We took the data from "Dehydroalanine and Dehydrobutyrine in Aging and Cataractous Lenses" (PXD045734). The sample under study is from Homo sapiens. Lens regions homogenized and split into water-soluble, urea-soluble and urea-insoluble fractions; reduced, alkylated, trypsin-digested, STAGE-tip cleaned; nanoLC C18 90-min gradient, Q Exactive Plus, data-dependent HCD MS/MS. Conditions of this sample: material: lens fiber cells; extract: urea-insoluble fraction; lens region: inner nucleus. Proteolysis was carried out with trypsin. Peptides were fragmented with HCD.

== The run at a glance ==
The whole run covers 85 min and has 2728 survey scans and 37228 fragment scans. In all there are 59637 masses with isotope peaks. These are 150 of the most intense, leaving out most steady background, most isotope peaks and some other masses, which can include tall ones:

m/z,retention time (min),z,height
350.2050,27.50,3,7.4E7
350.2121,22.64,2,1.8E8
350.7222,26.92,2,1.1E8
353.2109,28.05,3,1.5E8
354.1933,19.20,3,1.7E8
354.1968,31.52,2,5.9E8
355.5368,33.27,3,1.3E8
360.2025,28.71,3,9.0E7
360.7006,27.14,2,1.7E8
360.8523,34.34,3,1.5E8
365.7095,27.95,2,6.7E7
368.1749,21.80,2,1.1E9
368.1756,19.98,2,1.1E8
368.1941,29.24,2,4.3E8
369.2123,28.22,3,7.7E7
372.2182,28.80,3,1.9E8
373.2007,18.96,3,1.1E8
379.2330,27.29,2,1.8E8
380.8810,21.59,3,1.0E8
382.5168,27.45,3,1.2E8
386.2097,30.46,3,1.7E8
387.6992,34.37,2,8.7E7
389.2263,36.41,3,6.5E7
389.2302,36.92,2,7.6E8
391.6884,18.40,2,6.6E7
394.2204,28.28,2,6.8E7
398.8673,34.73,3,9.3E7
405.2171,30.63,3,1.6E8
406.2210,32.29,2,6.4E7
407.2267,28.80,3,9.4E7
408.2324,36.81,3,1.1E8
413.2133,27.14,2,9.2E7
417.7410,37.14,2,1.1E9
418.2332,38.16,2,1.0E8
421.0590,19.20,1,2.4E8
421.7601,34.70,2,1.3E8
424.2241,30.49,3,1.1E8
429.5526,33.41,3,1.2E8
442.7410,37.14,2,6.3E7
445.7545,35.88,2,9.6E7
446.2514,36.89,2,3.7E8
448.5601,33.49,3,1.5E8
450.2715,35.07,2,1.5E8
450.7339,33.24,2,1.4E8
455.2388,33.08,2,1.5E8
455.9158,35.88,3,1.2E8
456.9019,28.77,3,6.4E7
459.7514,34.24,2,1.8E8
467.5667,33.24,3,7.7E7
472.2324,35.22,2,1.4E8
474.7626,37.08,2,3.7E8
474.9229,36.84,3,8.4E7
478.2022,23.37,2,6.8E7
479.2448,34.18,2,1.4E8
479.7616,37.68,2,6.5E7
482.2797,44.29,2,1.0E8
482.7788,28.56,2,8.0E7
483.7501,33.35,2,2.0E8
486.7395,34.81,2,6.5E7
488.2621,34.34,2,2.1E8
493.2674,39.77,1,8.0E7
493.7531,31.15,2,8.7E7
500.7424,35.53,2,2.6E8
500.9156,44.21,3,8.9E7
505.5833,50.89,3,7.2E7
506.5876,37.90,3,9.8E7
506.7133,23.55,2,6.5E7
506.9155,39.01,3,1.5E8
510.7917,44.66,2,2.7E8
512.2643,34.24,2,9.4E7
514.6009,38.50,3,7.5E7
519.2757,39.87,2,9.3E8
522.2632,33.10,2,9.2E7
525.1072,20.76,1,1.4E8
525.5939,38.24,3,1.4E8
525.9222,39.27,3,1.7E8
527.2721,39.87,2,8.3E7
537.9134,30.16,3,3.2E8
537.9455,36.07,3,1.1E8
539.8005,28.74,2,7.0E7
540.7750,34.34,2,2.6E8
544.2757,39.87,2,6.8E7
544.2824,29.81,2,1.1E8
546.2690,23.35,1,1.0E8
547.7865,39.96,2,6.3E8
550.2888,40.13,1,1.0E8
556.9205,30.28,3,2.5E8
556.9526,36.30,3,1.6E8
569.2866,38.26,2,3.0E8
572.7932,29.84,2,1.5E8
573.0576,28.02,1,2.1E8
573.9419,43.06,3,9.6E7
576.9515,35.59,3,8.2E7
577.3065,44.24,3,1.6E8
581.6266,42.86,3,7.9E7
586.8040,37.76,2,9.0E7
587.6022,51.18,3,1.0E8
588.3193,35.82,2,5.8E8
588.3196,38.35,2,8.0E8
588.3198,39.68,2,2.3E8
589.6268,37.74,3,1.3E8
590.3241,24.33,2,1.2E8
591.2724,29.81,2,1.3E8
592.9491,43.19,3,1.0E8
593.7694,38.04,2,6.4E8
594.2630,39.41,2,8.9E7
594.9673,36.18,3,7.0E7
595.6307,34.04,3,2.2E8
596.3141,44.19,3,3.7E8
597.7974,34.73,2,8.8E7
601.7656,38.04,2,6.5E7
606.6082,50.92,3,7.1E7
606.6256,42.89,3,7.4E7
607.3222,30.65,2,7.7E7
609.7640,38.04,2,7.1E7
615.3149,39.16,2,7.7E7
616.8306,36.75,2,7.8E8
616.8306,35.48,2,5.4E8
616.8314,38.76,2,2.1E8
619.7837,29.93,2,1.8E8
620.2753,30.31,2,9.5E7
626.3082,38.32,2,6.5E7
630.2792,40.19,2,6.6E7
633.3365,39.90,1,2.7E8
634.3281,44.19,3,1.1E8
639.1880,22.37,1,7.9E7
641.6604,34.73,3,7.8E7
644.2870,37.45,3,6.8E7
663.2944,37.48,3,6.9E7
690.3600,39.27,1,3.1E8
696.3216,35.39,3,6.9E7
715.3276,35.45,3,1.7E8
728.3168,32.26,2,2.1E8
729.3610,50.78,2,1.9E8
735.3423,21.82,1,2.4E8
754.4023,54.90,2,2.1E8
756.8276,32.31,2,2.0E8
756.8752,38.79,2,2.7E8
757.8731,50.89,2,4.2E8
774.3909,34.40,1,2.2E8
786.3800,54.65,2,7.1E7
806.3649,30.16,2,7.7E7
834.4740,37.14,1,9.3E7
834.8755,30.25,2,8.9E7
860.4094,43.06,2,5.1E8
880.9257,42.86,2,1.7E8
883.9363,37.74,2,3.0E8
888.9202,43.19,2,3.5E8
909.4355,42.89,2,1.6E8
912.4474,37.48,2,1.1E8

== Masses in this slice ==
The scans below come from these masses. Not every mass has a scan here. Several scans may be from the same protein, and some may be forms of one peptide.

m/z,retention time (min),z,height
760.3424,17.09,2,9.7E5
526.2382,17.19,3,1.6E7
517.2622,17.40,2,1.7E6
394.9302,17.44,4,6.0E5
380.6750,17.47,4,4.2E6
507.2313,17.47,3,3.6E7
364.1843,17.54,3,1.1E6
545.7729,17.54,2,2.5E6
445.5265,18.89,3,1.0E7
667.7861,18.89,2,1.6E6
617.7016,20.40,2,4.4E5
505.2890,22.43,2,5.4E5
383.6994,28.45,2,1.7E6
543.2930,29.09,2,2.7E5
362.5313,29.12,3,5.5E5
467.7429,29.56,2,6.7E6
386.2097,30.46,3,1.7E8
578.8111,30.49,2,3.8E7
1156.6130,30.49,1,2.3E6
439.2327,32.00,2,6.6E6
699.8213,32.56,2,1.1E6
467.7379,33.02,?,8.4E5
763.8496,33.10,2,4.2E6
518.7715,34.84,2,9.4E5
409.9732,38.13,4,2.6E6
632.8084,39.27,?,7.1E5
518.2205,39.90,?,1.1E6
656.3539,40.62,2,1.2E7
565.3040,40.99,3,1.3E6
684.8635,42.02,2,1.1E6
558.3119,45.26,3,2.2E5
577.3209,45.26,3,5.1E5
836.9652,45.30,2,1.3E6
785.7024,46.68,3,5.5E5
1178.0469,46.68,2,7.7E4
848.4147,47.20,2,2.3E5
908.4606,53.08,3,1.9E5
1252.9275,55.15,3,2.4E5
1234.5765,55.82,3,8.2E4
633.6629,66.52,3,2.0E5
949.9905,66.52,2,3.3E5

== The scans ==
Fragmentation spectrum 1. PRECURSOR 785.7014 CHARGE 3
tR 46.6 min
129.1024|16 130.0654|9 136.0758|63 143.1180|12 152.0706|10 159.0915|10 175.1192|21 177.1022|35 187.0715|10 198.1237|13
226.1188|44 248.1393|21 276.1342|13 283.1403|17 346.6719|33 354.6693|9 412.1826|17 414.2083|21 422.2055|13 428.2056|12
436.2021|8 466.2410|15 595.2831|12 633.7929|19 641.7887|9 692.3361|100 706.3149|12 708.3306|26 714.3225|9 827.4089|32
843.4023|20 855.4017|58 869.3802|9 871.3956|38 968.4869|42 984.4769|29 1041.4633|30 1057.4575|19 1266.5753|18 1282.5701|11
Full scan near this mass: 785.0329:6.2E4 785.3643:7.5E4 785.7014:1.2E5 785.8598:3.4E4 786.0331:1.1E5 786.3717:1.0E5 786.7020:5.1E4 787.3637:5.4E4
Best match: NFAGYM[Oxidation]YILPQGEYPEYQR (favoured); NFAGYMYILP[Oxidation]QGEYPEYQR (outside chance)
The site of the modification is ambiguous.
Protein: Gamma-crystallin S (CRYGS, P22914)
Matched peaks for the leading candidate: imm Y at 136.0758, y1 at 175.1192, internal-GE at 187.0715, internal-PQ-CO at 198.1237, internal-PQ at 226.1188, internal-FAG at 276.1342, internal-PQG at 283.1403, y5^2 at 346.6719, internal-PQGE at 412.1826, y6^2 at 428.2056, y3 at 466.2410, y4 at 595.2831, y10^2 at 633.7929, y5 at 692.3361, y6 at 855.4017, y8 at 1041.4633, y10 at 1266.5753

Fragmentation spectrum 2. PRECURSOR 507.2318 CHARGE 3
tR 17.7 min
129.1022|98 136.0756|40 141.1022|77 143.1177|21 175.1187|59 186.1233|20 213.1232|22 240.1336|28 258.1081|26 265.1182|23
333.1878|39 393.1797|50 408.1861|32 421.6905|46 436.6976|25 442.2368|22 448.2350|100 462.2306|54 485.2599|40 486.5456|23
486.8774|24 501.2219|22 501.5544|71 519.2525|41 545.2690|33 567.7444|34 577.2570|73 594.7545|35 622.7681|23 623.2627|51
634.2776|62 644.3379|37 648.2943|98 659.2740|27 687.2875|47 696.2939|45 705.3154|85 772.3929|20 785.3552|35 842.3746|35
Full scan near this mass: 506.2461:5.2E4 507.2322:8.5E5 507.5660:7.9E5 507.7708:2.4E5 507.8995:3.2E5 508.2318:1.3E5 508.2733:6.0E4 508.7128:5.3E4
Best match: KEQYEHADE[Carbamidomethyl]ASR (outside chance); KEQYEH[Carbamidomethyl]ADEASR (outside chance); KEQYE[Carbamidomethyl]HADEASR (outside chance)
The site of the modification is ambiguous.
Protein: Filensin (BFSP1, Q12934), if the peptide is right
Matched peaks for the leading candidate: imm Y at 136.0756, y1 at 175.1187, b2-H2O at 240.1336, internal-EQ at 258.1081, y3 at 333.1878, b6^2 at 408.1861, y7^2 at 421.6905, b8^2 at 501.2219, p-NH3^3 at 501.5544, y4 at 519.2525, y9^2 at 567.7444, y10-H2O^2 at 622.7681, y10-NH3^2 at 623.2627, y5 at 634.2776, y11-H2O^2 at 687.2875, y11^2 at 696.2939, y6 at 705.3154, y7 at 842.3746

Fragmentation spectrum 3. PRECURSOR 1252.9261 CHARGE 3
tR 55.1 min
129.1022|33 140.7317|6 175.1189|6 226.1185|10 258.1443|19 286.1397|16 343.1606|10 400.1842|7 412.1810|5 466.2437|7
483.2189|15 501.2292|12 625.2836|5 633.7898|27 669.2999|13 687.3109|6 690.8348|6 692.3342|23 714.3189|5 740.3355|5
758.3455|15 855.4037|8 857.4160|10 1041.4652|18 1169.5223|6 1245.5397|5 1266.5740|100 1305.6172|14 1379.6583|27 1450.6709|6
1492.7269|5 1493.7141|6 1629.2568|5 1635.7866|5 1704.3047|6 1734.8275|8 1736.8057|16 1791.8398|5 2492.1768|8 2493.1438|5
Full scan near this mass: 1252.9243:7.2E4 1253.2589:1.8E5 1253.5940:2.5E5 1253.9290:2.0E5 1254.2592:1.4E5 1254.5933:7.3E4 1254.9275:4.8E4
Best match: [Carbamidomethyl]-VEGGTWAVYERPNFAGYM[Oxidation]YILPQGEYPEYQR (favoured)
Protein: Gamma-crystallin S (CRYGS, P22914), if the peptide is right
Matched peaks: a1 at 129.1022, y1 at 175.1189, internal-PQ at 226.1185, a2 at 258.1443, b2 at 286.1397, b3 at 343.1606, b4 at 400.1842, internal-PQGE at 412.1810, y3 at 466.2437, b5-H2O at 483.2189, b5 at 501.2292, y10-NH3^2 at 625.2836, y10^2 at 633.7898, b6-H2O at 669.2999, b6 at 687.3109, y5 at 692.3342, b7-H2O at 740.3355, b7 at 758.3455, y6 at 855.4037, b8 at 857.4160, y8 at 1041.4652, y9 at 1169.5223, y10 at 1266.5740, b11 at 1305.6172, y11 at 1379.6583, y23^2 at 1450.6709, y12 at 1492.7269, b15 at 1734.8275, b16 at 1791.8398

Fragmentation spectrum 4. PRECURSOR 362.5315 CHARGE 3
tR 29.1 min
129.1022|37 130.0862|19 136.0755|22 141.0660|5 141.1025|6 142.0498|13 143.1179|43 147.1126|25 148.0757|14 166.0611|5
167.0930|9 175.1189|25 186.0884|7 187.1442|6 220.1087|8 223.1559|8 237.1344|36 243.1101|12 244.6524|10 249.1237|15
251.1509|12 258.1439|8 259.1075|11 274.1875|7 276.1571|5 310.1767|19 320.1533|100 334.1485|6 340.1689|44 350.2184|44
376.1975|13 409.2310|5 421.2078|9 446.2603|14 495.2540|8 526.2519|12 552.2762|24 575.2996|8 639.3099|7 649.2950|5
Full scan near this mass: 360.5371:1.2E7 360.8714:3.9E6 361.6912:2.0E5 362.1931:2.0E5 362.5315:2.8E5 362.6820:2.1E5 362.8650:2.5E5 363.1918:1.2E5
Best match: VHLPSGGQYK (secure)
Protein: Gamma-crystallin S (CRYGS, P22914)
Matched peaks: y1-H2O at 129.1022, y1-NH3 at 130.0862, imm Y at 136.0755, y1 at 147.1126, internal-GQ at 186.0884, internal-HL-CO at 223.1559, b2 at 237.1344, internal-GGQ at 243.1101, internal-HL at 251.1509, y2 at 310.1767, b3 at 350.2184, y3-NH3 at 421.2078, y4 at 495.2540, y5 at 552.2762, y6 at 639.3099

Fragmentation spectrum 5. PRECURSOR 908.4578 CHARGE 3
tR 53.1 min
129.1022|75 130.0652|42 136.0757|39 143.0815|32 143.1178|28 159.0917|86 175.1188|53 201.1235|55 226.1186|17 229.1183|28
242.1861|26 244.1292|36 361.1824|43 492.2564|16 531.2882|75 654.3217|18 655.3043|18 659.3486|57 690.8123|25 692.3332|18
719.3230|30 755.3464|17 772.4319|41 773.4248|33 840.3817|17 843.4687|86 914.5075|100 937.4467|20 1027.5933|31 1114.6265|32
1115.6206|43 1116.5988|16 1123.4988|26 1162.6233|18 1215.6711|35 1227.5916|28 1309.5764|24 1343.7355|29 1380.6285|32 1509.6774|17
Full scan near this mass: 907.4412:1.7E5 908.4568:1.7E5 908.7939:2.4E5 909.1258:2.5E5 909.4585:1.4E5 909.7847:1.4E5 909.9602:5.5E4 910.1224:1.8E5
Best match: AAEPERPADEGWAGATSLAALQGLGER (secure)
Protein: Filensin (BFSP1, Q12934)
Matched peaks: b2 at 143.0815, imm W at 159.0917, y1 at 175.1188, internal-SL at 201.1235, a3 at 244.1292, y3 at 361.1824, y5 at 531.2882, b6 at 654.3217, b12^2 at 655.3043, y6 at 659.3486, b13^2 at 690.8123, b14^2 at 719.3230, y7 at 772.4319, b17-NH3^2 at 840.3817, y8 at 843.4687, y9 at 914.5075, b9 at 937.4467, y10 at 1027.5933, y11 at 1114.6265, y11+i at 1115.6206, b11 at 1123.4988, y12 at 1215.6711, b12 at 1309.5764, y14 at 1343.7355, b13 at 1380.6285

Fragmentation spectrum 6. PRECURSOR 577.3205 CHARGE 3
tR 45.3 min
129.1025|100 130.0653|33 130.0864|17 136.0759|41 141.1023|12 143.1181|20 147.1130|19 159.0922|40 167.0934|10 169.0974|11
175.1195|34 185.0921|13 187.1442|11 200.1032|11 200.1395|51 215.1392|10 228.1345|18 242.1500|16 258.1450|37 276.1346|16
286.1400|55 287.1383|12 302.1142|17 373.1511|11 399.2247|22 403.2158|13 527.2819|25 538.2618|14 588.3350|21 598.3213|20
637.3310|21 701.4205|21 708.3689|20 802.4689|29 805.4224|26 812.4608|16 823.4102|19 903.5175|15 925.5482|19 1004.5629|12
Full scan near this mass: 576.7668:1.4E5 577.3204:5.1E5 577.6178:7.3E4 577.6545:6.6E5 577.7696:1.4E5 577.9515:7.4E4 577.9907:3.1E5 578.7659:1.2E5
Best match: [Carbamidomethyl]-VELQAQTTTLEQAIK (favoured)
Protein: Filensin (BFSP1, Q12934), if the peptide is right
Matched peaks: a1 at 129.1025, y1-NH3 at 130.0864, y1 at 147.1130, internal-TL-CO at 187.1442, internal-QA at 200.1032, internal-TL at 215.1392, internal-LQ at 242.1500, a2 at 258.1450, b2 at 286.1400, b3 at 399.2247, b4 at 527.2819, y5 at 588.3350, b5 at 598.3213, y6 at 701.4205, b6-H2O at 708.3689, y7 at 802.4689, y8 at 903.5175, y9 at 1004.5629

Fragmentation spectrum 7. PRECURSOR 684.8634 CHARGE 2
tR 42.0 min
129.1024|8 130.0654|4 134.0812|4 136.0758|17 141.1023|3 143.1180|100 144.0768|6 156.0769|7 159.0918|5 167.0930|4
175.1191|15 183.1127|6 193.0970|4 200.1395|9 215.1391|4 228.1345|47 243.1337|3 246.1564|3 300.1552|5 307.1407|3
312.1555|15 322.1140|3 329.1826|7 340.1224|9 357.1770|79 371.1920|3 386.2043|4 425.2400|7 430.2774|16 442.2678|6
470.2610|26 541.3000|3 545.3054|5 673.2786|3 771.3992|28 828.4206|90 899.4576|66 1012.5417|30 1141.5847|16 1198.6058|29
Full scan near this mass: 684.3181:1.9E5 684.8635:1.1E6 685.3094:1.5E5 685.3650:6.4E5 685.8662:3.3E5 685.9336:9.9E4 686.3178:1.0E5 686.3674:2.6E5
Best match: [Carbamidomethyl]-LGELAGPEDALAR (probable)
Protein: Filensin (BFSP1, Q12934)
Matched peaks: a1 at 143.1180, y1 at 175.1191, a2 at 200.1395, internal-EL-CO at 215.1391, b2 at 228.1345, internal-EL at 243.1337, y2 at 246.1564, internal-GEL at 300.1552, a3 at 329.1826, b3 at 357.1770, internal-GELA at 371.1920, y7^2 at 386.2043, y4 at 430.2774, a4 at 442.2678, b4 at 470.2610, b5 at 541.3000, y5 at 545.3054, y7 at 771.3992, y8 at 828.4206, y9 at 899.4576, y10 at 1012.5417, y11 at 1141.5847, y12 at 1198.6058

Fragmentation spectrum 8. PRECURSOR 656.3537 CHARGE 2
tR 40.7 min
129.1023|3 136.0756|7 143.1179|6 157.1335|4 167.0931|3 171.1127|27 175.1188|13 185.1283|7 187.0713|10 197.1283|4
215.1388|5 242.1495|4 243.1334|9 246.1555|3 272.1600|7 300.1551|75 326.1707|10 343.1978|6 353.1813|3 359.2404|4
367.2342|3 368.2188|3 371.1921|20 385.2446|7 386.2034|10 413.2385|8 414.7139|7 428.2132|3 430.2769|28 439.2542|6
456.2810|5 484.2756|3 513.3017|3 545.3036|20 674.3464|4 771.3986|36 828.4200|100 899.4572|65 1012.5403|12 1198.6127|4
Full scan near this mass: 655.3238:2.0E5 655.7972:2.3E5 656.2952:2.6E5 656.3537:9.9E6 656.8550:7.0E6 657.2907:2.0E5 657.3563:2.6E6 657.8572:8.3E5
Relative to scan 7, this peptide measures about 57.02 Da lighter. Shared peaks include scan 7's y4, y5, y7, y7^2, y8, y9, y10 and y12. Moved by the same mass: scan 7's b2 to 171.1127, b3 to 300.1551, b4 to 413.2385, b5 to 484.2756.
Best match: LGELAGPEDALAR (secure)
Protein: Filensin (BFSP1, Q12934)
Matched peaks: a2 at 143.1179, internal-LA-CO at 157.1335, b2 at 171.1127, y1 at 175.1188, internal-LA at 185.1283, internal-GE at 187.0713, internal-EL-CO at 215.1388, internal-LAG at 242.1495, internal-EL at 243.1334, y2 at 246.1555, a3 at 272.1600, b3 at 300.1551, y3 at 359.2404, internal-GELA at 371.1921, a4 at 385.2446, y7^2 at 386.2034, b4 at 413.2385, y8^2 at 414.7139, y4 at 430.2769, a5 at 456.2810, b5 at 484.2756, y5 at 545.3036, y6 at 674.3464, y7 at 771.3986, y8 at 828.4200, y9 at 899.4572, y10 at 1012.5403, y12 at 1198.6127

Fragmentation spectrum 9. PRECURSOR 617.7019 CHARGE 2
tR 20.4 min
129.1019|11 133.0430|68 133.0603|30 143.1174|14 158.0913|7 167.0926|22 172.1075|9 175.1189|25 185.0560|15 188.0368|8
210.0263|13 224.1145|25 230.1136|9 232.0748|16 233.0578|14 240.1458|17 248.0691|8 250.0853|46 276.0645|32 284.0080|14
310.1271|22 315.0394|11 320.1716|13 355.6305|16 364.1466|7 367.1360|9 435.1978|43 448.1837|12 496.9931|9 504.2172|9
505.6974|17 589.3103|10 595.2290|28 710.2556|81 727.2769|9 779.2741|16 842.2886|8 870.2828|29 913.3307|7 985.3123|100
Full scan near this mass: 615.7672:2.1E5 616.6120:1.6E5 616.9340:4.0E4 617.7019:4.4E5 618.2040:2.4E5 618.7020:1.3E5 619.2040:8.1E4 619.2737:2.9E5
Best match: RYDC[Carbamidomethyl]DC[Carbamidomethyl]DC[Carbamidomethyl]A (secure)
Protein: Gamma-crystallin S (CRYGS, P22914)
Matched peaks: imm C(cam) at 133.0430, y2-H2O at 232.0748, internal-DC[Carbamidomethyl]-CO at 248.0691, y2 at 250.0853, internal-DC[Carbamidomethyl] at 276.0645, b2 at 320.1716, b5^2 at 355.6305, b3 at 435.1978, b4 at 595.2290, b5 at 710.2556, a6 at 842.2886, b6 at 870.2828, b7 at 985.3123

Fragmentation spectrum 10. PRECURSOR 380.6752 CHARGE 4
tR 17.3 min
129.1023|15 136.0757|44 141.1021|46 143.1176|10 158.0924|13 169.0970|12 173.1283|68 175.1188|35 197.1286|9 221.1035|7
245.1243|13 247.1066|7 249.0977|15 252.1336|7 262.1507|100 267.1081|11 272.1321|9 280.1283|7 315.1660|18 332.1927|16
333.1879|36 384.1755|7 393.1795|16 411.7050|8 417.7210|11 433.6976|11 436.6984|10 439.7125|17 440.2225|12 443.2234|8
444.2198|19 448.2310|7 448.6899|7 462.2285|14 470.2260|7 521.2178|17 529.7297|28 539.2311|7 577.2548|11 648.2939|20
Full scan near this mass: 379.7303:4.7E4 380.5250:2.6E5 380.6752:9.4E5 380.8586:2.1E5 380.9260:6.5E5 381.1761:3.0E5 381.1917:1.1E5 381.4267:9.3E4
Best match: [Carbamidomethyl]-KEQYEHADEASR (uncertain); KE[Carbamidomethyl]QYEHADEASR (outside chance)
The site of the modification is ambiguous.
Protein: Filensin (BFSP1, Q12934), if the peptide is right
Matched peaks for the leading candidate: imm Y at 136.0757, y1-NH3 at 158.0924, y1 at 175.1188, y2-NH3 at 245.1243, internal-EH-H2O at 249.0977, y2 at 262.1507, internal-EH at 267.1081, y5-H2O^2 at 280.1283, b2 at 315.1660, y3 at 333.1879, y7-H2O^2 at 384.1755, y7^2 at 393.1795, b6^2 at 436.6984, b3 at 443.2234, y4-H2O at 444.2198, y4 at 462.2285, b8-NH3^2 at 521.2178, b8^2 at 529.7297, y9^2 at 539.2311, y5 at 577.2548, y6 at 648.2939

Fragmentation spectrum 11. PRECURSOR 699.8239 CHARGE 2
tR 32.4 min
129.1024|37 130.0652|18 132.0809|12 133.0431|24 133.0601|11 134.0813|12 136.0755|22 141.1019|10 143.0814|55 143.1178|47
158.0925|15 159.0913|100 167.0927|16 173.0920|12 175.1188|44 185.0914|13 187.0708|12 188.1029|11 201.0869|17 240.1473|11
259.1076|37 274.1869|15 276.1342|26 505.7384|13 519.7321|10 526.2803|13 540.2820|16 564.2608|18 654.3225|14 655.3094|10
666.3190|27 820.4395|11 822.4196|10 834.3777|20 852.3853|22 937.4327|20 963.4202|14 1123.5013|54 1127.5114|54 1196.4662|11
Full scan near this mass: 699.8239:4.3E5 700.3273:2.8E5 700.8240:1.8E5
Compared with scan 5, the neutral mass is about 1324.72 Da lighter. The peaks in common include scan 5's b2, b6, b9 and b11.
Best match: AAEPERPADEGWA (secure)
Protein: Filensin (BFSP1, Q12934)
Matched peaks: b2 at 143.0814, imm W at 159.0913, y2 at 276.1342, y10^2 at 564.2608, b6 at 654.3225, internal-PERPAD at 666.3190, b9 at 937.4327, b11 at 1123.5013, y10 at 1127.5114

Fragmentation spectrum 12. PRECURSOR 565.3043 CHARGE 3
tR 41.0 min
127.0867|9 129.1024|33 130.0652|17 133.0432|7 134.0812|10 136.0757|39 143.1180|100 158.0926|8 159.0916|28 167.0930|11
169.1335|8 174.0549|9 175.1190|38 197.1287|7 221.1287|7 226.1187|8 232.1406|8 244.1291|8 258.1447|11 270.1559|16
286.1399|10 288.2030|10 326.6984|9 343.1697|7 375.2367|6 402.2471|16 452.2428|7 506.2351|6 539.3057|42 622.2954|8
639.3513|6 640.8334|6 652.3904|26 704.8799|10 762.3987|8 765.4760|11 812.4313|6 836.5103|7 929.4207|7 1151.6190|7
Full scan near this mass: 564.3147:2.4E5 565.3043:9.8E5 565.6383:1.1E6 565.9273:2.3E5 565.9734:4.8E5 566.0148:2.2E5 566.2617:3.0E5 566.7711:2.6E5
Best match: unassigned

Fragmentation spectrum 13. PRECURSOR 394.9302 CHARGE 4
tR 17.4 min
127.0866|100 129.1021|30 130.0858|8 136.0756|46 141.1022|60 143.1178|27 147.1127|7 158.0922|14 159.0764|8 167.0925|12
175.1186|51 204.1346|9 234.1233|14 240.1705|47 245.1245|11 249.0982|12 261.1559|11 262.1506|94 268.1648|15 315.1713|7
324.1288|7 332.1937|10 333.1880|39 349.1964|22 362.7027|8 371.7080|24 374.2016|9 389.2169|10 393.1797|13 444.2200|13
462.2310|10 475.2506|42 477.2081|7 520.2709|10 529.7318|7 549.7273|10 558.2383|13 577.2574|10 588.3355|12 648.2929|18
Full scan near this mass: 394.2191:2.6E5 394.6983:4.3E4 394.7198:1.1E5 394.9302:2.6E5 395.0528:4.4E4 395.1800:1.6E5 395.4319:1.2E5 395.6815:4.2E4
Best match: K[Glutaryl]EQYEHADEASR (favoured)
Protein: Filensin (BFSP1, Q12934), if the peptide is right
Matched peaks: imm Y at 136.0756, y1-NH3 at 158.0922, y1 at 175.1186, y2-NH3 at 245.1245, y2 at 262.1506, internal-HAD at 324.1288, y3 at 333.1880, y7^2 at 393.1797, y4-H2O at 444.2200, y4 at 462.2310, b8-NH3^2 at 549.7273, b8^2 at 558.2383, y5 at 577.2574, y6 at 648.2929

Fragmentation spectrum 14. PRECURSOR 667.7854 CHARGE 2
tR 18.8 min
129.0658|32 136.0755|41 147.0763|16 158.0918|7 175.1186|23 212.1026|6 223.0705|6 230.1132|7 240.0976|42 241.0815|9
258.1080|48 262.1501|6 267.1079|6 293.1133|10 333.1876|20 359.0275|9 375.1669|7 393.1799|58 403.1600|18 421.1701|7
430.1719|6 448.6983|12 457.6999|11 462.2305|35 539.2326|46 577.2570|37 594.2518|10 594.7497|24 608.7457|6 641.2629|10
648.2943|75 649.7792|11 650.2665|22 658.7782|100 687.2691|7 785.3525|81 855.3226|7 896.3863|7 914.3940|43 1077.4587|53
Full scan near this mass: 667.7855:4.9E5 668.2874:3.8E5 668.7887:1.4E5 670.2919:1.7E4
Best match: EQYEHADEASR (secure)
Protein: Filensin (BFSP1, Q12934)
Matched peaks: imm Y at 136.0755, y1-NH3 at 158.0918, y1 at 175.1186, a2 at 230.1132, b2-H2O at 240.0976, b2-NH3 at 241.0815, b2 at 258.1080, y2 at 262.1501, internal-EH at 267.1079, internal-YE at 293.1133, y3 at 333.1876, y7^2 at 393.1799, b3-H2O at 403.1600, b3 at 421.1701, internal-YEH at 430.1719, y8-H2O^2 at 448.6983, y8^2 at 457.6999, y4 at 462.2305, y9^2 at 539.2326, y5 at 577.2570, y10-H2O^2 at 594.2518, y10-NH3^2 at 594.7497, y6 at 648.2943, p-H2O^2 at 658.7782, b5 at 687.2691, y7 at 785.3525, b7-H2O at 855.3226, y8-H2O at 896.3863, y8 at 914.3940, y9 at 1077.4587

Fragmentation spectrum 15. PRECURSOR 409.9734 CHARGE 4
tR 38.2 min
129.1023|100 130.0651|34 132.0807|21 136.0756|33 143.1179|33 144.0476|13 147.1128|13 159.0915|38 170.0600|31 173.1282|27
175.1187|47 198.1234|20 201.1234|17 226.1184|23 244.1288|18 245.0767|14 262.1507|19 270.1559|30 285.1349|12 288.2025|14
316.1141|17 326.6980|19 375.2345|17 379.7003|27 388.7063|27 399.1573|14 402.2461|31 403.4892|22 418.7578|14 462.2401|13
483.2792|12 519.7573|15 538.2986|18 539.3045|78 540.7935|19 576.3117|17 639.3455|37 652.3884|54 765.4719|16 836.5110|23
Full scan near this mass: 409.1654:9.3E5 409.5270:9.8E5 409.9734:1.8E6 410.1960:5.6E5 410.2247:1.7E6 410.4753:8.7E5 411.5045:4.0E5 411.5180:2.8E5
Best match: LN[Deamidated]KEADEALLHNLR (probable)
Protein: Filensin (BFSP1, Q12934)
Matched peaks: y1 at 175.1187, a2 at 201.1234, y4^2 at 270.1559, y2 at 288.2025, internal-EAD at 316.1141, y5^2 at 326.6980, y3 at 402.2461, y7^2 at 418.7578, y8^2 at 483.2792, y4 at 539.3045, y9^2 at 540.7935, y10^2 at 576.3117, y5 at 652.3884, y6 at 765.4719, y7 at 836.5110

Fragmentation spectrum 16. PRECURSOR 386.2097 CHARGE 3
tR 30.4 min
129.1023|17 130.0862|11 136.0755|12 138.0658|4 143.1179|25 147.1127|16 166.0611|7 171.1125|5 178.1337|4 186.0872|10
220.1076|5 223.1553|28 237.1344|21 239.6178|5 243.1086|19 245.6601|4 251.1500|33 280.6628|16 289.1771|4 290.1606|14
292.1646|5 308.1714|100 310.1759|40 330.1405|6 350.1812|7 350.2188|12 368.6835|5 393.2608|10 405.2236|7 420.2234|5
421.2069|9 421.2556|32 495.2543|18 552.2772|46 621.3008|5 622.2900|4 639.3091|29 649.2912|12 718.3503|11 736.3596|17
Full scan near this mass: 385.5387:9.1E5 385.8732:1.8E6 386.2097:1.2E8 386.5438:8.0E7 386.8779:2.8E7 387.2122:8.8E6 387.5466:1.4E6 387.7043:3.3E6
Relative to scan 4, the neutral mass is about 71.03 Da heavier. Shared peaks include that scan's y1, y2, y4, y5 and y6. Shifted by that mass: that scan's b2 to 308.1714 (b3 here), b3 to 421.2556 (b4 here).
Best match: AVHLPSGGQYK (secure)
Protein: Gamma-crystallin S (CRYGS, P22914)
Matched peaks: y1-H2O at 129.1023, y1-NH3 at 130.0862, imm Y at 136.0755, a2 at 143.1179, y1 at 147.1127, b2 at 171.1125, internal-GQ at 186.0872, internal-HL-CO at 223.1553, internal-VH at 237.1344, y4-NH3^2 at 239.6178, internal-GGQ at 243.1086, internal-HL at 251.1500, b3-H2O at 290.1606, y2-H2O at 292.1646, b3 at 308.1714, y2 at 310.1759, internal-SGGQ at 330.1405, internal-VHL at 350.2188, y7^2 at 368.6835, a4 at 393.2608, y3-H2O at 420.2234, y3-NH3 at 421.2069, b4 at 421.2556, y4 at 495.2543, y5 at 552.2772, y6-H2O at 621.3008, y6 at 639.3091, y7-H2O at 718.3503, y7 at 736.3596

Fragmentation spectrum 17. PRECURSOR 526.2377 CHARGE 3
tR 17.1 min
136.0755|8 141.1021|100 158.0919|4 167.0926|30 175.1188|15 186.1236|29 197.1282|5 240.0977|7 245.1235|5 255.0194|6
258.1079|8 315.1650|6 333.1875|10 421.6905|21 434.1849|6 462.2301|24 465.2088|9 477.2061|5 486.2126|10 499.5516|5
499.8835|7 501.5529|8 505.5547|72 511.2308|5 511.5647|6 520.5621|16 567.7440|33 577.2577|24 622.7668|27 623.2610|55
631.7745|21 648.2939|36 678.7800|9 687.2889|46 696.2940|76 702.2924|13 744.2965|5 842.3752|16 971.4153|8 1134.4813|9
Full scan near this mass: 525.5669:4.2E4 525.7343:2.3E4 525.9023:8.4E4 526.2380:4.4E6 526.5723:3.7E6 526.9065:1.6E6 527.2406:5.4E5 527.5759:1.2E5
Best match: K[Glutaryl]EQYEHADEASR (uncertain)
Protein: Filensin (BFSP1, Q12934), if the peptide is right
Matched peaks: imm Y at 136.0755, y1-NH3 at 158.0919, y1 at 175.1188, y2-NH3 at 245.1235, y3 at 333.1875, y4 at 462.2301, p-NH3^3 at 520.5621, y5 at 577.2577, y6 at 648.2939

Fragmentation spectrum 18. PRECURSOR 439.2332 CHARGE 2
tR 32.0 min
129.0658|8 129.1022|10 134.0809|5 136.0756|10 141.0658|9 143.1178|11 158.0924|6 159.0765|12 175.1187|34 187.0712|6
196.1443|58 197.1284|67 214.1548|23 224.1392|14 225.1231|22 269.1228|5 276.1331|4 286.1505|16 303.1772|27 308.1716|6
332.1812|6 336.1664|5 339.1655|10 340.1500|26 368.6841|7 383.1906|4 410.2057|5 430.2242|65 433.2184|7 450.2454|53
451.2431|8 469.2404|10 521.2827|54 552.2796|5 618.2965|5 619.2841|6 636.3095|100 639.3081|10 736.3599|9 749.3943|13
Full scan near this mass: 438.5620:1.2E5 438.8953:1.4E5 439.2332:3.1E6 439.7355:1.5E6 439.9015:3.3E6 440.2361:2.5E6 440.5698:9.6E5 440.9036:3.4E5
Best match: QLDAFQR (secure)
Protein: Filensin (BFSP1, Q12934)
Matched peaks: y1-NH3 at 158.0924, internal-DA-CO at 159.0765, y1 at 175.1187, internal-DA at 187.0712, a2 at 214.1548, b2-H2O at 224.1392, b2-NH3 at 225.1231, internal-FQ at 276.1331, y2-NH3 at 286.1505, y2 at 303.1772, b3-H2O at 339.1655, b3-NH3 at 340.1500, b4-H2O at 410.2057, p-H2O^2 at 430.2242, y3-NH3 at 433.2184, y3 at 450.2454, y4 at 521.2827, y5-H2O at 618.2965, y5-NH3 at 619.2841, y5 at 636.3095, y6 at 749.3943

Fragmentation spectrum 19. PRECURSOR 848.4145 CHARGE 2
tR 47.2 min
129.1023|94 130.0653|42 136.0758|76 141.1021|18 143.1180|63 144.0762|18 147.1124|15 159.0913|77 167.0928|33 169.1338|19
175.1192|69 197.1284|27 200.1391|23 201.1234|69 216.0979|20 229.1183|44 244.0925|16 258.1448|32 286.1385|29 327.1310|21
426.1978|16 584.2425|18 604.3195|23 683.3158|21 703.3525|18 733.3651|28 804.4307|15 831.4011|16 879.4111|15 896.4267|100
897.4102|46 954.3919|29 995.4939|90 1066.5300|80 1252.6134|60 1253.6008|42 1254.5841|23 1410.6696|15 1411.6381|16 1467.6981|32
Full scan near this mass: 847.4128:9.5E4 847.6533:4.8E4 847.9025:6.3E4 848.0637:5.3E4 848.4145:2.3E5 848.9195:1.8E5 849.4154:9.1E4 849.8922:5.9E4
Best match: VEGGTWAVYERPNFA (secure)
Protein: Gamma-crystallin S (CRYGS, P22914)
Matched peaks: imm Y at 136.0758, imm W at 159.0913, a2 at 201.1234, internal-GGT at 216.0979, b2 at 229.1183, internal-EGG at 244.0925, a3 at 258.1448, b3 at 286.1385, b5-H2O at 426.1978, y5 at 604.3195, b7-H2O at 683.3158, y6 at 733.3651, y7 at 896.4267, y8 at 995.4939, y9 at 1066.5300, y10 at 1252.6134, y12 at 1410.6696, y13 at 1467.6981

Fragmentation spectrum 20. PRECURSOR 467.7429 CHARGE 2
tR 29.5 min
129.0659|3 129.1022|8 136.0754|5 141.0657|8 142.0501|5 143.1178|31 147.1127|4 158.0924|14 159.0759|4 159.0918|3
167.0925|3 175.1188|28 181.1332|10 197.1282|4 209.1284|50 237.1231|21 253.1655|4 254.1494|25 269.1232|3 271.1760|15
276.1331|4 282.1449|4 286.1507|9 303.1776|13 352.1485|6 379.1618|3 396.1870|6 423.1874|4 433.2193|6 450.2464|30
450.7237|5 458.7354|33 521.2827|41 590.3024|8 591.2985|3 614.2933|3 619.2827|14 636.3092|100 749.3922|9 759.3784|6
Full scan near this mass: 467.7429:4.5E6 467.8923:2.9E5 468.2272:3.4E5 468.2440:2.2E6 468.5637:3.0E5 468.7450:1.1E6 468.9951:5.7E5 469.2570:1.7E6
Against scan 18, this peptide measures about 57.02 Da heavier. The peaks in common include that scan's y1, y2, y3, y4, y5 and y6.
Best match: [Carbamidomethyl]-QLDAFQR (probable)
Protein: Filensin (BFSP1, Q12934)
Matched peaks: a1 at 158.0924, y1 at 175.1188, a2 at 271.1760, internal-FQ at 276.1331, b2-NH3 at 282.1449, y2-NH3 at 286.1507, y2 at 303.1776, b3-H2O at 396.1870, y3-NH3 at 433.2193, y3 at 450.2464, p-H2O^2 at 458.7354, y4 at 521.2827, b5-H2O at 614.2933, y5-NH3 at 619.2827, y5 at 636.3092, y6 at 749.3922

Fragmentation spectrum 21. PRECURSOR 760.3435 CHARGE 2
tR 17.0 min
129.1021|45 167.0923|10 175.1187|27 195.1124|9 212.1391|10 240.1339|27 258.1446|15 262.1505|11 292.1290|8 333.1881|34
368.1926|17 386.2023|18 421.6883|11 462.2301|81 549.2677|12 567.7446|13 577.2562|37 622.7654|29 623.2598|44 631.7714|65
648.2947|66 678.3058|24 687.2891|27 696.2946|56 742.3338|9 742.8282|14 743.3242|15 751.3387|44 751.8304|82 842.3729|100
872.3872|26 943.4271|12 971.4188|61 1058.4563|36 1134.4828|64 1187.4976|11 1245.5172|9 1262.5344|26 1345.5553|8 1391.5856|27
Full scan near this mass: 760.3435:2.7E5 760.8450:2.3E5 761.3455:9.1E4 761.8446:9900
Against scan 14, the neutral mass is about 185.12 Da heavier. The peaks in common include scan 14's y1, y2, y3, y4, y5 and y6. Moved by the same mass: scan 14's b5 to 872.3872 (b6 here).
Best match: KEQYEH[Carbamidomethyl]ADEASR (probable)
Protein: Filensin (BFSP1, Q12934)
Matched peaks: y1 at 175.1187, b2-H2O at 240.1339, b2 at 258.1446, y2 at 262.1505, internal-QY at 292.1290, y3 at 333.1881, b3-H2O at 368.1926, b3 at 386.2023, y7^2 at 421.6883, y4 at 462.2301, b4 at 549.2677, y9^2 at 567.7446, y5 at 577.2562, y10-H2O^2 at 622.7654, y10-NH3^2 at 623.2598, y10^2 at 631.7714, y6 at 648.2947, b5 at 678.3058, y11-H2O^2 at 687.2891, y11^2 at 696.2946, p-H2O^2 at 751.3387, p-NH3^2 at 751.8304, y7 at 842.3729, b6 at 872.3872, b7 at 943.4271, y8 at 971.4188, b8 at 1058.4563, y9 at 1134.4828, b9 at 1187.4976, y10-NH3 at 1245.5172, y10 at 1262.5344, b11 at 1345.5553, y11 at 1391.5856

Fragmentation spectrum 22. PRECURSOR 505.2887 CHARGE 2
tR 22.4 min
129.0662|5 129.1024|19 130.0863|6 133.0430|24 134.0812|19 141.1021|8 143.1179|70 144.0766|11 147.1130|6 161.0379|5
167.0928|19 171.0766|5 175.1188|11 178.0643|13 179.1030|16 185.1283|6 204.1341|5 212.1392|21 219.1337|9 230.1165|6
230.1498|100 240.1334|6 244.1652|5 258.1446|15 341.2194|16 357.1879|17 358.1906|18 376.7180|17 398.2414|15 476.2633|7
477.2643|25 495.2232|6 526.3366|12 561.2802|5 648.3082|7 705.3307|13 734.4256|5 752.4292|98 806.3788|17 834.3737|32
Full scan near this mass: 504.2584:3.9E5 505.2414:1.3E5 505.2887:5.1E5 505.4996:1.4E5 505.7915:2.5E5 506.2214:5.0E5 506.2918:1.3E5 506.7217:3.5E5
Best match: [Carbamidomethyl]-SLPEKGPPK (uncertain)
Protein: Filensin (BFSP1, Q12934), if the peptide is right
Matched peaks: y1-H2O at 129.1024, y1-NH3 at 130.0863, y1 at 147.1130, a2 at 230.1498, b2-H2O at 240.1334, y2 at 244.1652, b2 at 258.1446, y3 at 341.2194, y7^2 at 376.7180, y4 at 398.2414, y5 at 526.3366, y7-H2O at 734.4256, y7 at 752.4292

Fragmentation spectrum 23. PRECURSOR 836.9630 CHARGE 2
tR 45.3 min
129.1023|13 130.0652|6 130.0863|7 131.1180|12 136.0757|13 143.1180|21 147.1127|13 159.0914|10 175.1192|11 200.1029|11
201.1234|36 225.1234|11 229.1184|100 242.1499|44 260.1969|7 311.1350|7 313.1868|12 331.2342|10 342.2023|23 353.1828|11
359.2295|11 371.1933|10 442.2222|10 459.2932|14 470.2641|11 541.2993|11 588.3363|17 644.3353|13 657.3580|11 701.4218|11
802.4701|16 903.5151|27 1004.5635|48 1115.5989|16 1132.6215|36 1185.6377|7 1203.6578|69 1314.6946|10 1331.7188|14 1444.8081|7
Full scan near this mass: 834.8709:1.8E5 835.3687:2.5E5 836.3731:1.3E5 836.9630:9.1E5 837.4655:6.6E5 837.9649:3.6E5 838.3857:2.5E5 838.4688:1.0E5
Best match: VELQAQTTTLEQAIK (secure)
Protein: Filensin (BFSP1, Q12934)
Matched peaks: y1-H2O at 129.1023, y1-NH3 at 130.0863, y1 at 147.1127, internal-QA at 200.1029, a2 at 201.1234, b2 at 229.1184, internal-LQ at 242.1499, y2 at 260.1969, internal-LQA at 313.1868, y3 at 331.2342, b3 at 342.2023, internal-ELQ-H2O at 353.1828, internal-ELQ at 371.1933, y4 at 459.2932, b4 at 470.2641, b5 at 541.2993, y5 at 588.3363, y12-H2O^2 at 657.3580, y6 at 701.4218, y7 at 802.4701, y8 at 903.5151, y9 at 1004.5635, y10-NH3 at 1115.5989, y10 at 1132.6215, y11 at 1203.6578, y12-NH3 at 1314.6946, y12 at 1331.7188, y13 at 1444.8081

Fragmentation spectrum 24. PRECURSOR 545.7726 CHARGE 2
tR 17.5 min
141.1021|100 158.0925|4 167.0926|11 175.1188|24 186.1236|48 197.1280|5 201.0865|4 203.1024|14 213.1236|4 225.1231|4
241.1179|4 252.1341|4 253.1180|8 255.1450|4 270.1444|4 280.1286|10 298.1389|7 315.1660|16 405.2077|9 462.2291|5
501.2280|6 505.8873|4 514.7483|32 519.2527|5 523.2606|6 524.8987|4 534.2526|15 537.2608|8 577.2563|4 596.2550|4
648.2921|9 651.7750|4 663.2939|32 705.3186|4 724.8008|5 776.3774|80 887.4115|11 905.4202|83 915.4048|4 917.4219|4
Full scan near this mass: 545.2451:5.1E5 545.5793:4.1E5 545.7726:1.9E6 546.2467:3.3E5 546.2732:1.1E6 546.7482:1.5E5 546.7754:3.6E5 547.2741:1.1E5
Best match: [Carbamidomethyl]-KEIEETER (favoured); K[Carbamidomethyl]EIEETER (outside chance)
The site of the modification is ambiguous.
Protein: Filensin (BFSP1, Q12934)
Matched peaks for the leading candidate: y1-NH3 at 158.0925, y1 at 175.1188, b1 at 186.1236, b4-H2O^2 at 270.1444, b2-NH3 at 298.1389, b2 at 315.1660, y3 at 405.2077, y4 at 534.2526, p-NH3^2 at 537.2608, y5 at 663.2939, y6 at 776.3774, y7-H2O at 887.4115, y7 at 905.4202

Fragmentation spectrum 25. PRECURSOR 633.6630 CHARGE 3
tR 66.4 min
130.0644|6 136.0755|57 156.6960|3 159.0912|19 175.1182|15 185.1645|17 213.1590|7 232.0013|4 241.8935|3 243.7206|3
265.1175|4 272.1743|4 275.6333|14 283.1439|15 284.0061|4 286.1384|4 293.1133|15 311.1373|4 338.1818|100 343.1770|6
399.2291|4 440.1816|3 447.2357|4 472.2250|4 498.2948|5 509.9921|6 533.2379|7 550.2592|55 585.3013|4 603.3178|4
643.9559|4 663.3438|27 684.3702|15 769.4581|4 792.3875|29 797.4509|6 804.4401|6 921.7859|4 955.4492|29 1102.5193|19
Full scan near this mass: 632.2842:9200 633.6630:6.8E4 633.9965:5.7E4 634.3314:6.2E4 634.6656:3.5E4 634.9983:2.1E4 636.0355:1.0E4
Best match: VLEGVWIFYELPN[Deamidated]YR (secure)
Protein: Gamma-crystallin S (CRYGS, P22914)
Matched peaks: imm Y at 136.0755, imm W at 159.0912, y1 at 175.1182, a2 at 185.1645, b2 at 213.1590, internal-YE-CO at 265.1175, y4^2 at 275.6333, internal-FY-CO at 283.1439, internal-EGV at 286.1384, internal-YE at 293.1133, internal-FY at 311.1373, y2 at 338.1818, internal-GVW at 343.1770, internal-FYE at 440.1816, internal-WIF at 447.2357, b5 at 498.2948, y4-NH3 at 533.2379, y4 at 550.2592, y5 at 663.3438, b6 at 684.3702, a7 at 769.4581, y6 at 792.3875, b7 at 797.4509, y7 at 955.4492, y8 at 1102.5193

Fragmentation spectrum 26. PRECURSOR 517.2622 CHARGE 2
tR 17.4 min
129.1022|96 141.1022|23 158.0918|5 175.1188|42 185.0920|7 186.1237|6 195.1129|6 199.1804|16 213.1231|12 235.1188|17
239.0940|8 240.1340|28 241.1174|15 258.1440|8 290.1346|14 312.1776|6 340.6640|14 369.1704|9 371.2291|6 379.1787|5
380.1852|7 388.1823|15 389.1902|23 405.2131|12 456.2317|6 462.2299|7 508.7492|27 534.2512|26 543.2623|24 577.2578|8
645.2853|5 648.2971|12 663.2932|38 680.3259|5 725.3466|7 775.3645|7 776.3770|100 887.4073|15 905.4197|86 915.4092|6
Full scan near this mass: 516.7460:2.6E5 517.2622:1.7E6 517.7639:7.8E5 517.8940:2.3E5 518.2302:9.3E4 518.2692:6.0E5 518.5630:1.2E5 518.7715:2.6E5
Best match: KEIEETER (secure)
Protein: Filensin (BFSP1, Q12934)
Matched peaks: y1-NH3 at 158.0918, y1 at 175.1188, b2-H2O at 240.1340, b2-NH3 at 241.1174, b2 at 258.1440, b3 at 371.2291, y3-NH3 at 388.1823, y3 at 405.2131, p-NH3^2 at 508.7492, y4 at 534.2512, y5-H2O at 645.2853, y5 at 663.2932, y6 at 776.3770, y7-H2O at 887.4073, y7 at 905.4197

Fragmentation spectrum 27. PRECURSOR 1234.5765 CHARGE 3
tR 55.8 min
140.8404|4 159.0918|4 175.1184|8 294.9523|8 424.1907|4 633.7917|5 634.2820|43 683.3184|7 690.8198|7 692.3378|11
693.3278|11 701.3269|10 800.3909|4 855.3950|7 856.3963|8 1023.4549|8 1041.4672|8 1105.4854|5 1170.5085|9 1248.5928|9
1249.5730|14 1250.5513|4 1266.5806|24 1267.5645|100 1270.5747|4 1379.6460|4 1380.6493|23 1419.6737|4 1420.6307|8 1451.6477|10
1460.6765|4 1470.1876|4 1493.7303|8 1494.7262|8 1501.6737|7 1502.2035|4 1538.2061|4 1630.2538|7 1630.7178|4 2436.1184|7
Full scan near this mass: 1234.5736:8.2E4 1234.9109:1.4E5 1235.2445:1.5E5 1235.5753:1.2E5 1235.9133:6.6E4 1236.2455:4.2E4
Best match: VEGGTWAVYERPN[Deamidated]FAGYM[Oxidation]YILPQ[Deamidated]GEYPEYQR (favoured)
Protein: Gamma-crystallin S (CRYGS, P22914), if the peptide is right
Matched peaks: imm W at 159.0918, y1 at 175.1184, internal-M[Oxidation]YI at 424.1907, y10^2 at 634.2820, b7-H2O at 683.3184, y11^2 at 690.8198, y5 at 692.3378, b7 at 701.3269, b8 at 800.3909, y6 at 855.3950, b18^2 at 1023.4549, y8 at 1041.4672, y9 at 1170.5085, b11 at 1248.5928, y10-H2O at 1249.5730, y10-NH3 at 1250.5513, b22^2 at 1266.5806, y10 at 1267.5645, y11 at 1380.6493, y23^2 at 1451.6477, b13 at 1460.6765, y12 at 1493.7303, y12+i at 1494.7262, y20-H2O at 2436.1184

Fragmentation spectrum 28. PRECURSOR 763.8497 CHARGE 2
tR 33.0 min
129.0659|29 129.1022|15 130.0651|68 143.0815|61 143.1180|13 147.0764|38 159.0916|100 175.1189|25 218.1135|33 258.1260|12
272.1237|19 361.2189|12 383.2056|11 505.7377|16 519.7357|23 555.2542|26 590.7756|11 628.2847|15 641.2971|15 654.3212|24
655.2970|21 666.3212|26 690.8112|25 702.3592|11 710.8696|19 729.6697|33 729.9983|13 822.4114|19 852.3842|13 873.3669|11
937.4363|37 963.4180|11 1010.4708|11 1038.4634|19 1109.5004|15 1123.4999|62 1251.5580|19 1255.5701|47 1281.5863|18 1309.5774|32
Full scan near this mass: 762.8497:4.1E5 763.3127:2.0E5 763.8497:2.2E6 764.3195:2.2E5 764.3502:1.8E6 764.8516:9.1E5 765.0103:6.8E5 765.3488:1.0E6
Relative to scan 11, the neutral mass is about 128.05 Da heavier. Recurring here: that scan's b2, b6, b9 and b11. Shifted by that mass, divided by the ion's charge: scan 11's y10 to 1255.5701 (y12 here), y10^2 to 628.2847 (y12^2 here).
Best match: AAEPERPADEGWAGA (secure)
Protein: Filensin (BFSP1, Q12934)
Matched peaks: y2-H2O at 129.0659, b2 at 143.0815, y2 at 147.0764, imm W at 159.0916, y3 at 218.1135, internal-WA at 258.1260, b3 at 272.1237, internal-PER at 383.2056, y12^2 at 628.2847, b6 at 654.3212, b12^2 at 655.2970, internal-PERPAD at 666.3212, b13^2 at 690.8112, b8 at 822.4114, y9 at 873.3669, b9 at 937.4363, b11 at 1123.4999, y12 at 1255.5701, a12 at 1281.5863, b12 at 1309.5774

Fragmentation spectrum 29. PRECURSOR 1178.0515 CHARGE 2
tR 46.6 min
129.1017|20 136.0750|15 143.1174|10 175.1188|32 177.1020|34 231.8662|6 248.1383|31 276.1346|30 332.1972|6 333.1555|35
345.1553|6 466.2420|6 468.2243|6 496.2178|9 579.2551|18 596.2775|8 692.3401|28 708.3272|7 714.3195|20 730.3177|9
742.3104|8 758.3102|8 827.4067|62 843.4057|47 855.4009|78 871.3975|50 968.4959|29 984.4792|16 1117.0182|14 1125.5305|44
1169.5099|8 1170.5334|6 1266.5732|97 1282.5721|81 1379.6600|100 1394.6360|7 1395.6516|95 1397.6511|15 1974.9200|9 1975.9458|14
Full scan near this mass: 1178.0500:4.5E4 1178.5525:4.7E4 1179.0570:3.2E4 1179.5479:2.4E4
Best match: NFAGYM[Oxidation]YILPQGEYPEYQR (probable)
Protein: Gamma-crystallin S (CRYGS, P22914)
Matched peaks: imm Y at 136.0750, y1 at 175.1188, internal-FAG at 276.1346, b3 at 333.1555, y3 at 466.2420, y5 at 692.3401, y6 at 855.4009, y10 at 1266.5732, y11 at 1379.6600

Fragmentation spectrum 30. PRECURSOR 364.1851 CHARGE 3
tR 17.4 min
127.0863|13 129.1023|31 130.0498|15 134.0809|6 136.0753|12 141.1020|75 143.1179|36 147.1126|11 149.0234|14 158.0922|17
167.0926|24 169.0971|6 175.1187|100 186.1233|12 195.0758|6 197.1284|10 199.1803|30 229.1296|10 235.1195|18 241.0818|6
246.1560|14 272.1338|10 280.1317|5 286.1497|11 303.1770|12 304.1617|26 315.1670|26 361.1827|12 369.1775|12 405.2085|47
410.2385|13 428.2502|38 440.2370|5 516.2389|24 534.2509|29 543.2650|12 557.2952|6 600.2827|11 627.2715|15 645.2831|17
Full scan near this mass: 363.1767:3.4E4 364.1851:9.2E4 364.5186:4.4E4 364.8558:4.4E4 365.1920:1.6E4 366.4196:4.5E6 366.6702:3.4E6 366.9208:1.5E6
Compared with scan 26, the neutral mass is about 57.02 Da heavier. Recurring here: that scan's y1, y3 and y4. Shifted by that mass: that scan's b2 to 315.1670, b3 to 428.2502.
Best match: [Carbamidomethyl]-KEIEETER (probable)
Protein: Filensin (BFSP1, Q12934)
Matched peaks: y1-NH3 at 158.0922, y1 at 175.1187, b1 at 186.1233, y2-H2O at 286.1497, y2 at 304.1617, b2 at 315.1670, y3 at 405.2085, b3-H2O at 410.2385, b3 at 428.2502, y4-H2O at 516.2389, y4 at 534.2509, b4 at 557.2952, y5-H2O at 645.2831

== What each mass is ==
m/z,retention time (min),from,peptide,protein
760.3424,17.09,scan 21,KEQYEH[Carbamidomethyl]ADEASR,BFSP1
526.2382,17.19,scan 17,K[Glutaryl]EQYEHADEASR (only a guess),"BFSP1, if the peptide is right"
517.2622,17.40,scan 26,KEIEETER,BFSP1
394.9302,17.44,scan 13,K[Glutaryl]EQYEHADEASR (uncertain),"BFSP1, if the peptide is right"
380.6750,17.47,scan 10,[Carbamidomethyl]-KEQYEHADEASR (uncertain),"BFSP1, if the peptide is right"
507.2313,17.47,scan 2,KEQYEHADE[Carbamidomethyl]ASR (only a guess),"BFSP1, if the peptide is right"
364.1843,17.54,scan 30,[Carbamidomethyl]-KEIEETER,BFSP1
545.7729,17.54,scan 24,[Carbamidomethyl]-KEIEETER (site uncertain),BFSP1
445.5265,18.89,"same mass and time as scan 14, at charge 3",EQYEHADEASR,BFSP1
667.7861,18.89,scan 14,EQYEHADEASR,BFSP1
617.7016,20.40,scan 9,RYDC[Carbamidomethyl]DC[Carbamidomethyl]DC[Carbamidomethyl]A,CRYGS
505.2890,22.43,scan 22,[Carbamidomethyl]-SLPEKGPPK (uncertain),"BFSP1, if the peptide is right"
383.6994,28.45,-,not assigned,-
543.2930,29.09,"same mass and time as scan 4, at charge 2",VHLPSGGQYK,CRYGS
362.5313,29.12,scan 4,VHLPSGGQYK,CRYGS
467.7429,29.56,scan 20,[Carbamidomethyl]-QLDAFQR,BFSP1
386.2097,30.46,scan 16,AVHLPSGGQYK,CRYGS
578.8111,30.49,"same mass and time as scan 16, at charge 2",AVHLPSGGQYK,CRYGS
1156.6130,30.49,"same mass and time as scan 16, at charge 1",AVHLPSGGQYK,CRYGS
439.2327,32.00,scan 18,QLDAFQR,BFSP1
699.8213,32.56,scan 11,AAEPERPADEGWA,BFSP1
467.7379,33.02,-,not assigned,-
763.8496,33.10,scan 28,AAEPERPADEGWAGA,BFSP1
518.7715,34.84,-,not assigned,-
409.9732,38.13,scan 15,LN[Deamidated]KEADEALLHNLR,BFSP1
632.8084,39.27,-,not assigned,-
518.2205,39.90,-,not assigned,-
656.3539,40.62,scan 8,LGELAGPEDALAR,BFSP1
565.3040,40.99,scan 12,not assigned,-
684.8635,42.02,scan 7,[Carbamidomethyl]-LGELAGPEDALAR,BFSP1
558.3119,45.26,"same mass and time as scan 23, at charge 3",VELQAQTTTLEQAIK,BFSP1
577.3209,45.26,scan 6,[Carbamidomethyl]-VELQAQTTTLEQAIK (uncertain),"BFSP1, if the peptide is right"
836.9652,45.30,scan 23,VELQAQTTTLEQAIK,BFSP1
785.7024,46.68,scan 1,NFAGYM[Oxidation]YILPQGEYPEYQR (site uncertain),CRYGS
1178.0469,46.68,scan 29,NFAGYM[Oxidation]YILPQGEYPEYQR,CRYGS
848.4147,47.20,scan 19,VEGGTWAVYERPNFA,CRYGS
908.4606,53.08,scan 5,AAEPERPADEGWAGATSLAALQGLGER,BFSP1
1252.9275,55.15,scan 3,[Carbamidomethyl]-VEGGTWAVYERPNFAGYM[Oxidation]YILPQGEYPEYQR (uncertain),"CRYGS, if the peptide is right"
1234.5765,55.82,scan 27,VEGGTWAVYERPN[Deamidated]FAGYM[Oxidation]YILPQ[Deamidated]GEYPEYQR (uncertain),"CRYGS, if the peptide is right"
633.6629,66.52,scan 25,VLEGVWIFYELPN[Deamidated]YR,CRYGS
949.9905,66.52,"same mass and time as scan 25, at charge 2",VLEGVWIFYELPN[Deamidated]YR,CRYGS

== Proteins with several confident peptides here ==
- Scans 1, 4, 9, 16, 19, 25 and 29: 6 peptides of Gamma-crystallin S (CRYGS, P22914). These scans cover residues 20-28, 42-72, 85-95 and 132-146 of its 178 residues. Scans 3 and 27 may belong here too.
- Scans 5, 7, 8, 11, 14, 15, 18, 20, 21, 23, 24, 26, 28 and 30: 10 peptides of Filensin (BFSP1, Q12934). These scans cover residues 12-50, 71-90, 144-157, 240-254 and 276-283 of its 665 residues. Scans 2, 6, 10, 13, 17 and 22 may belong here too.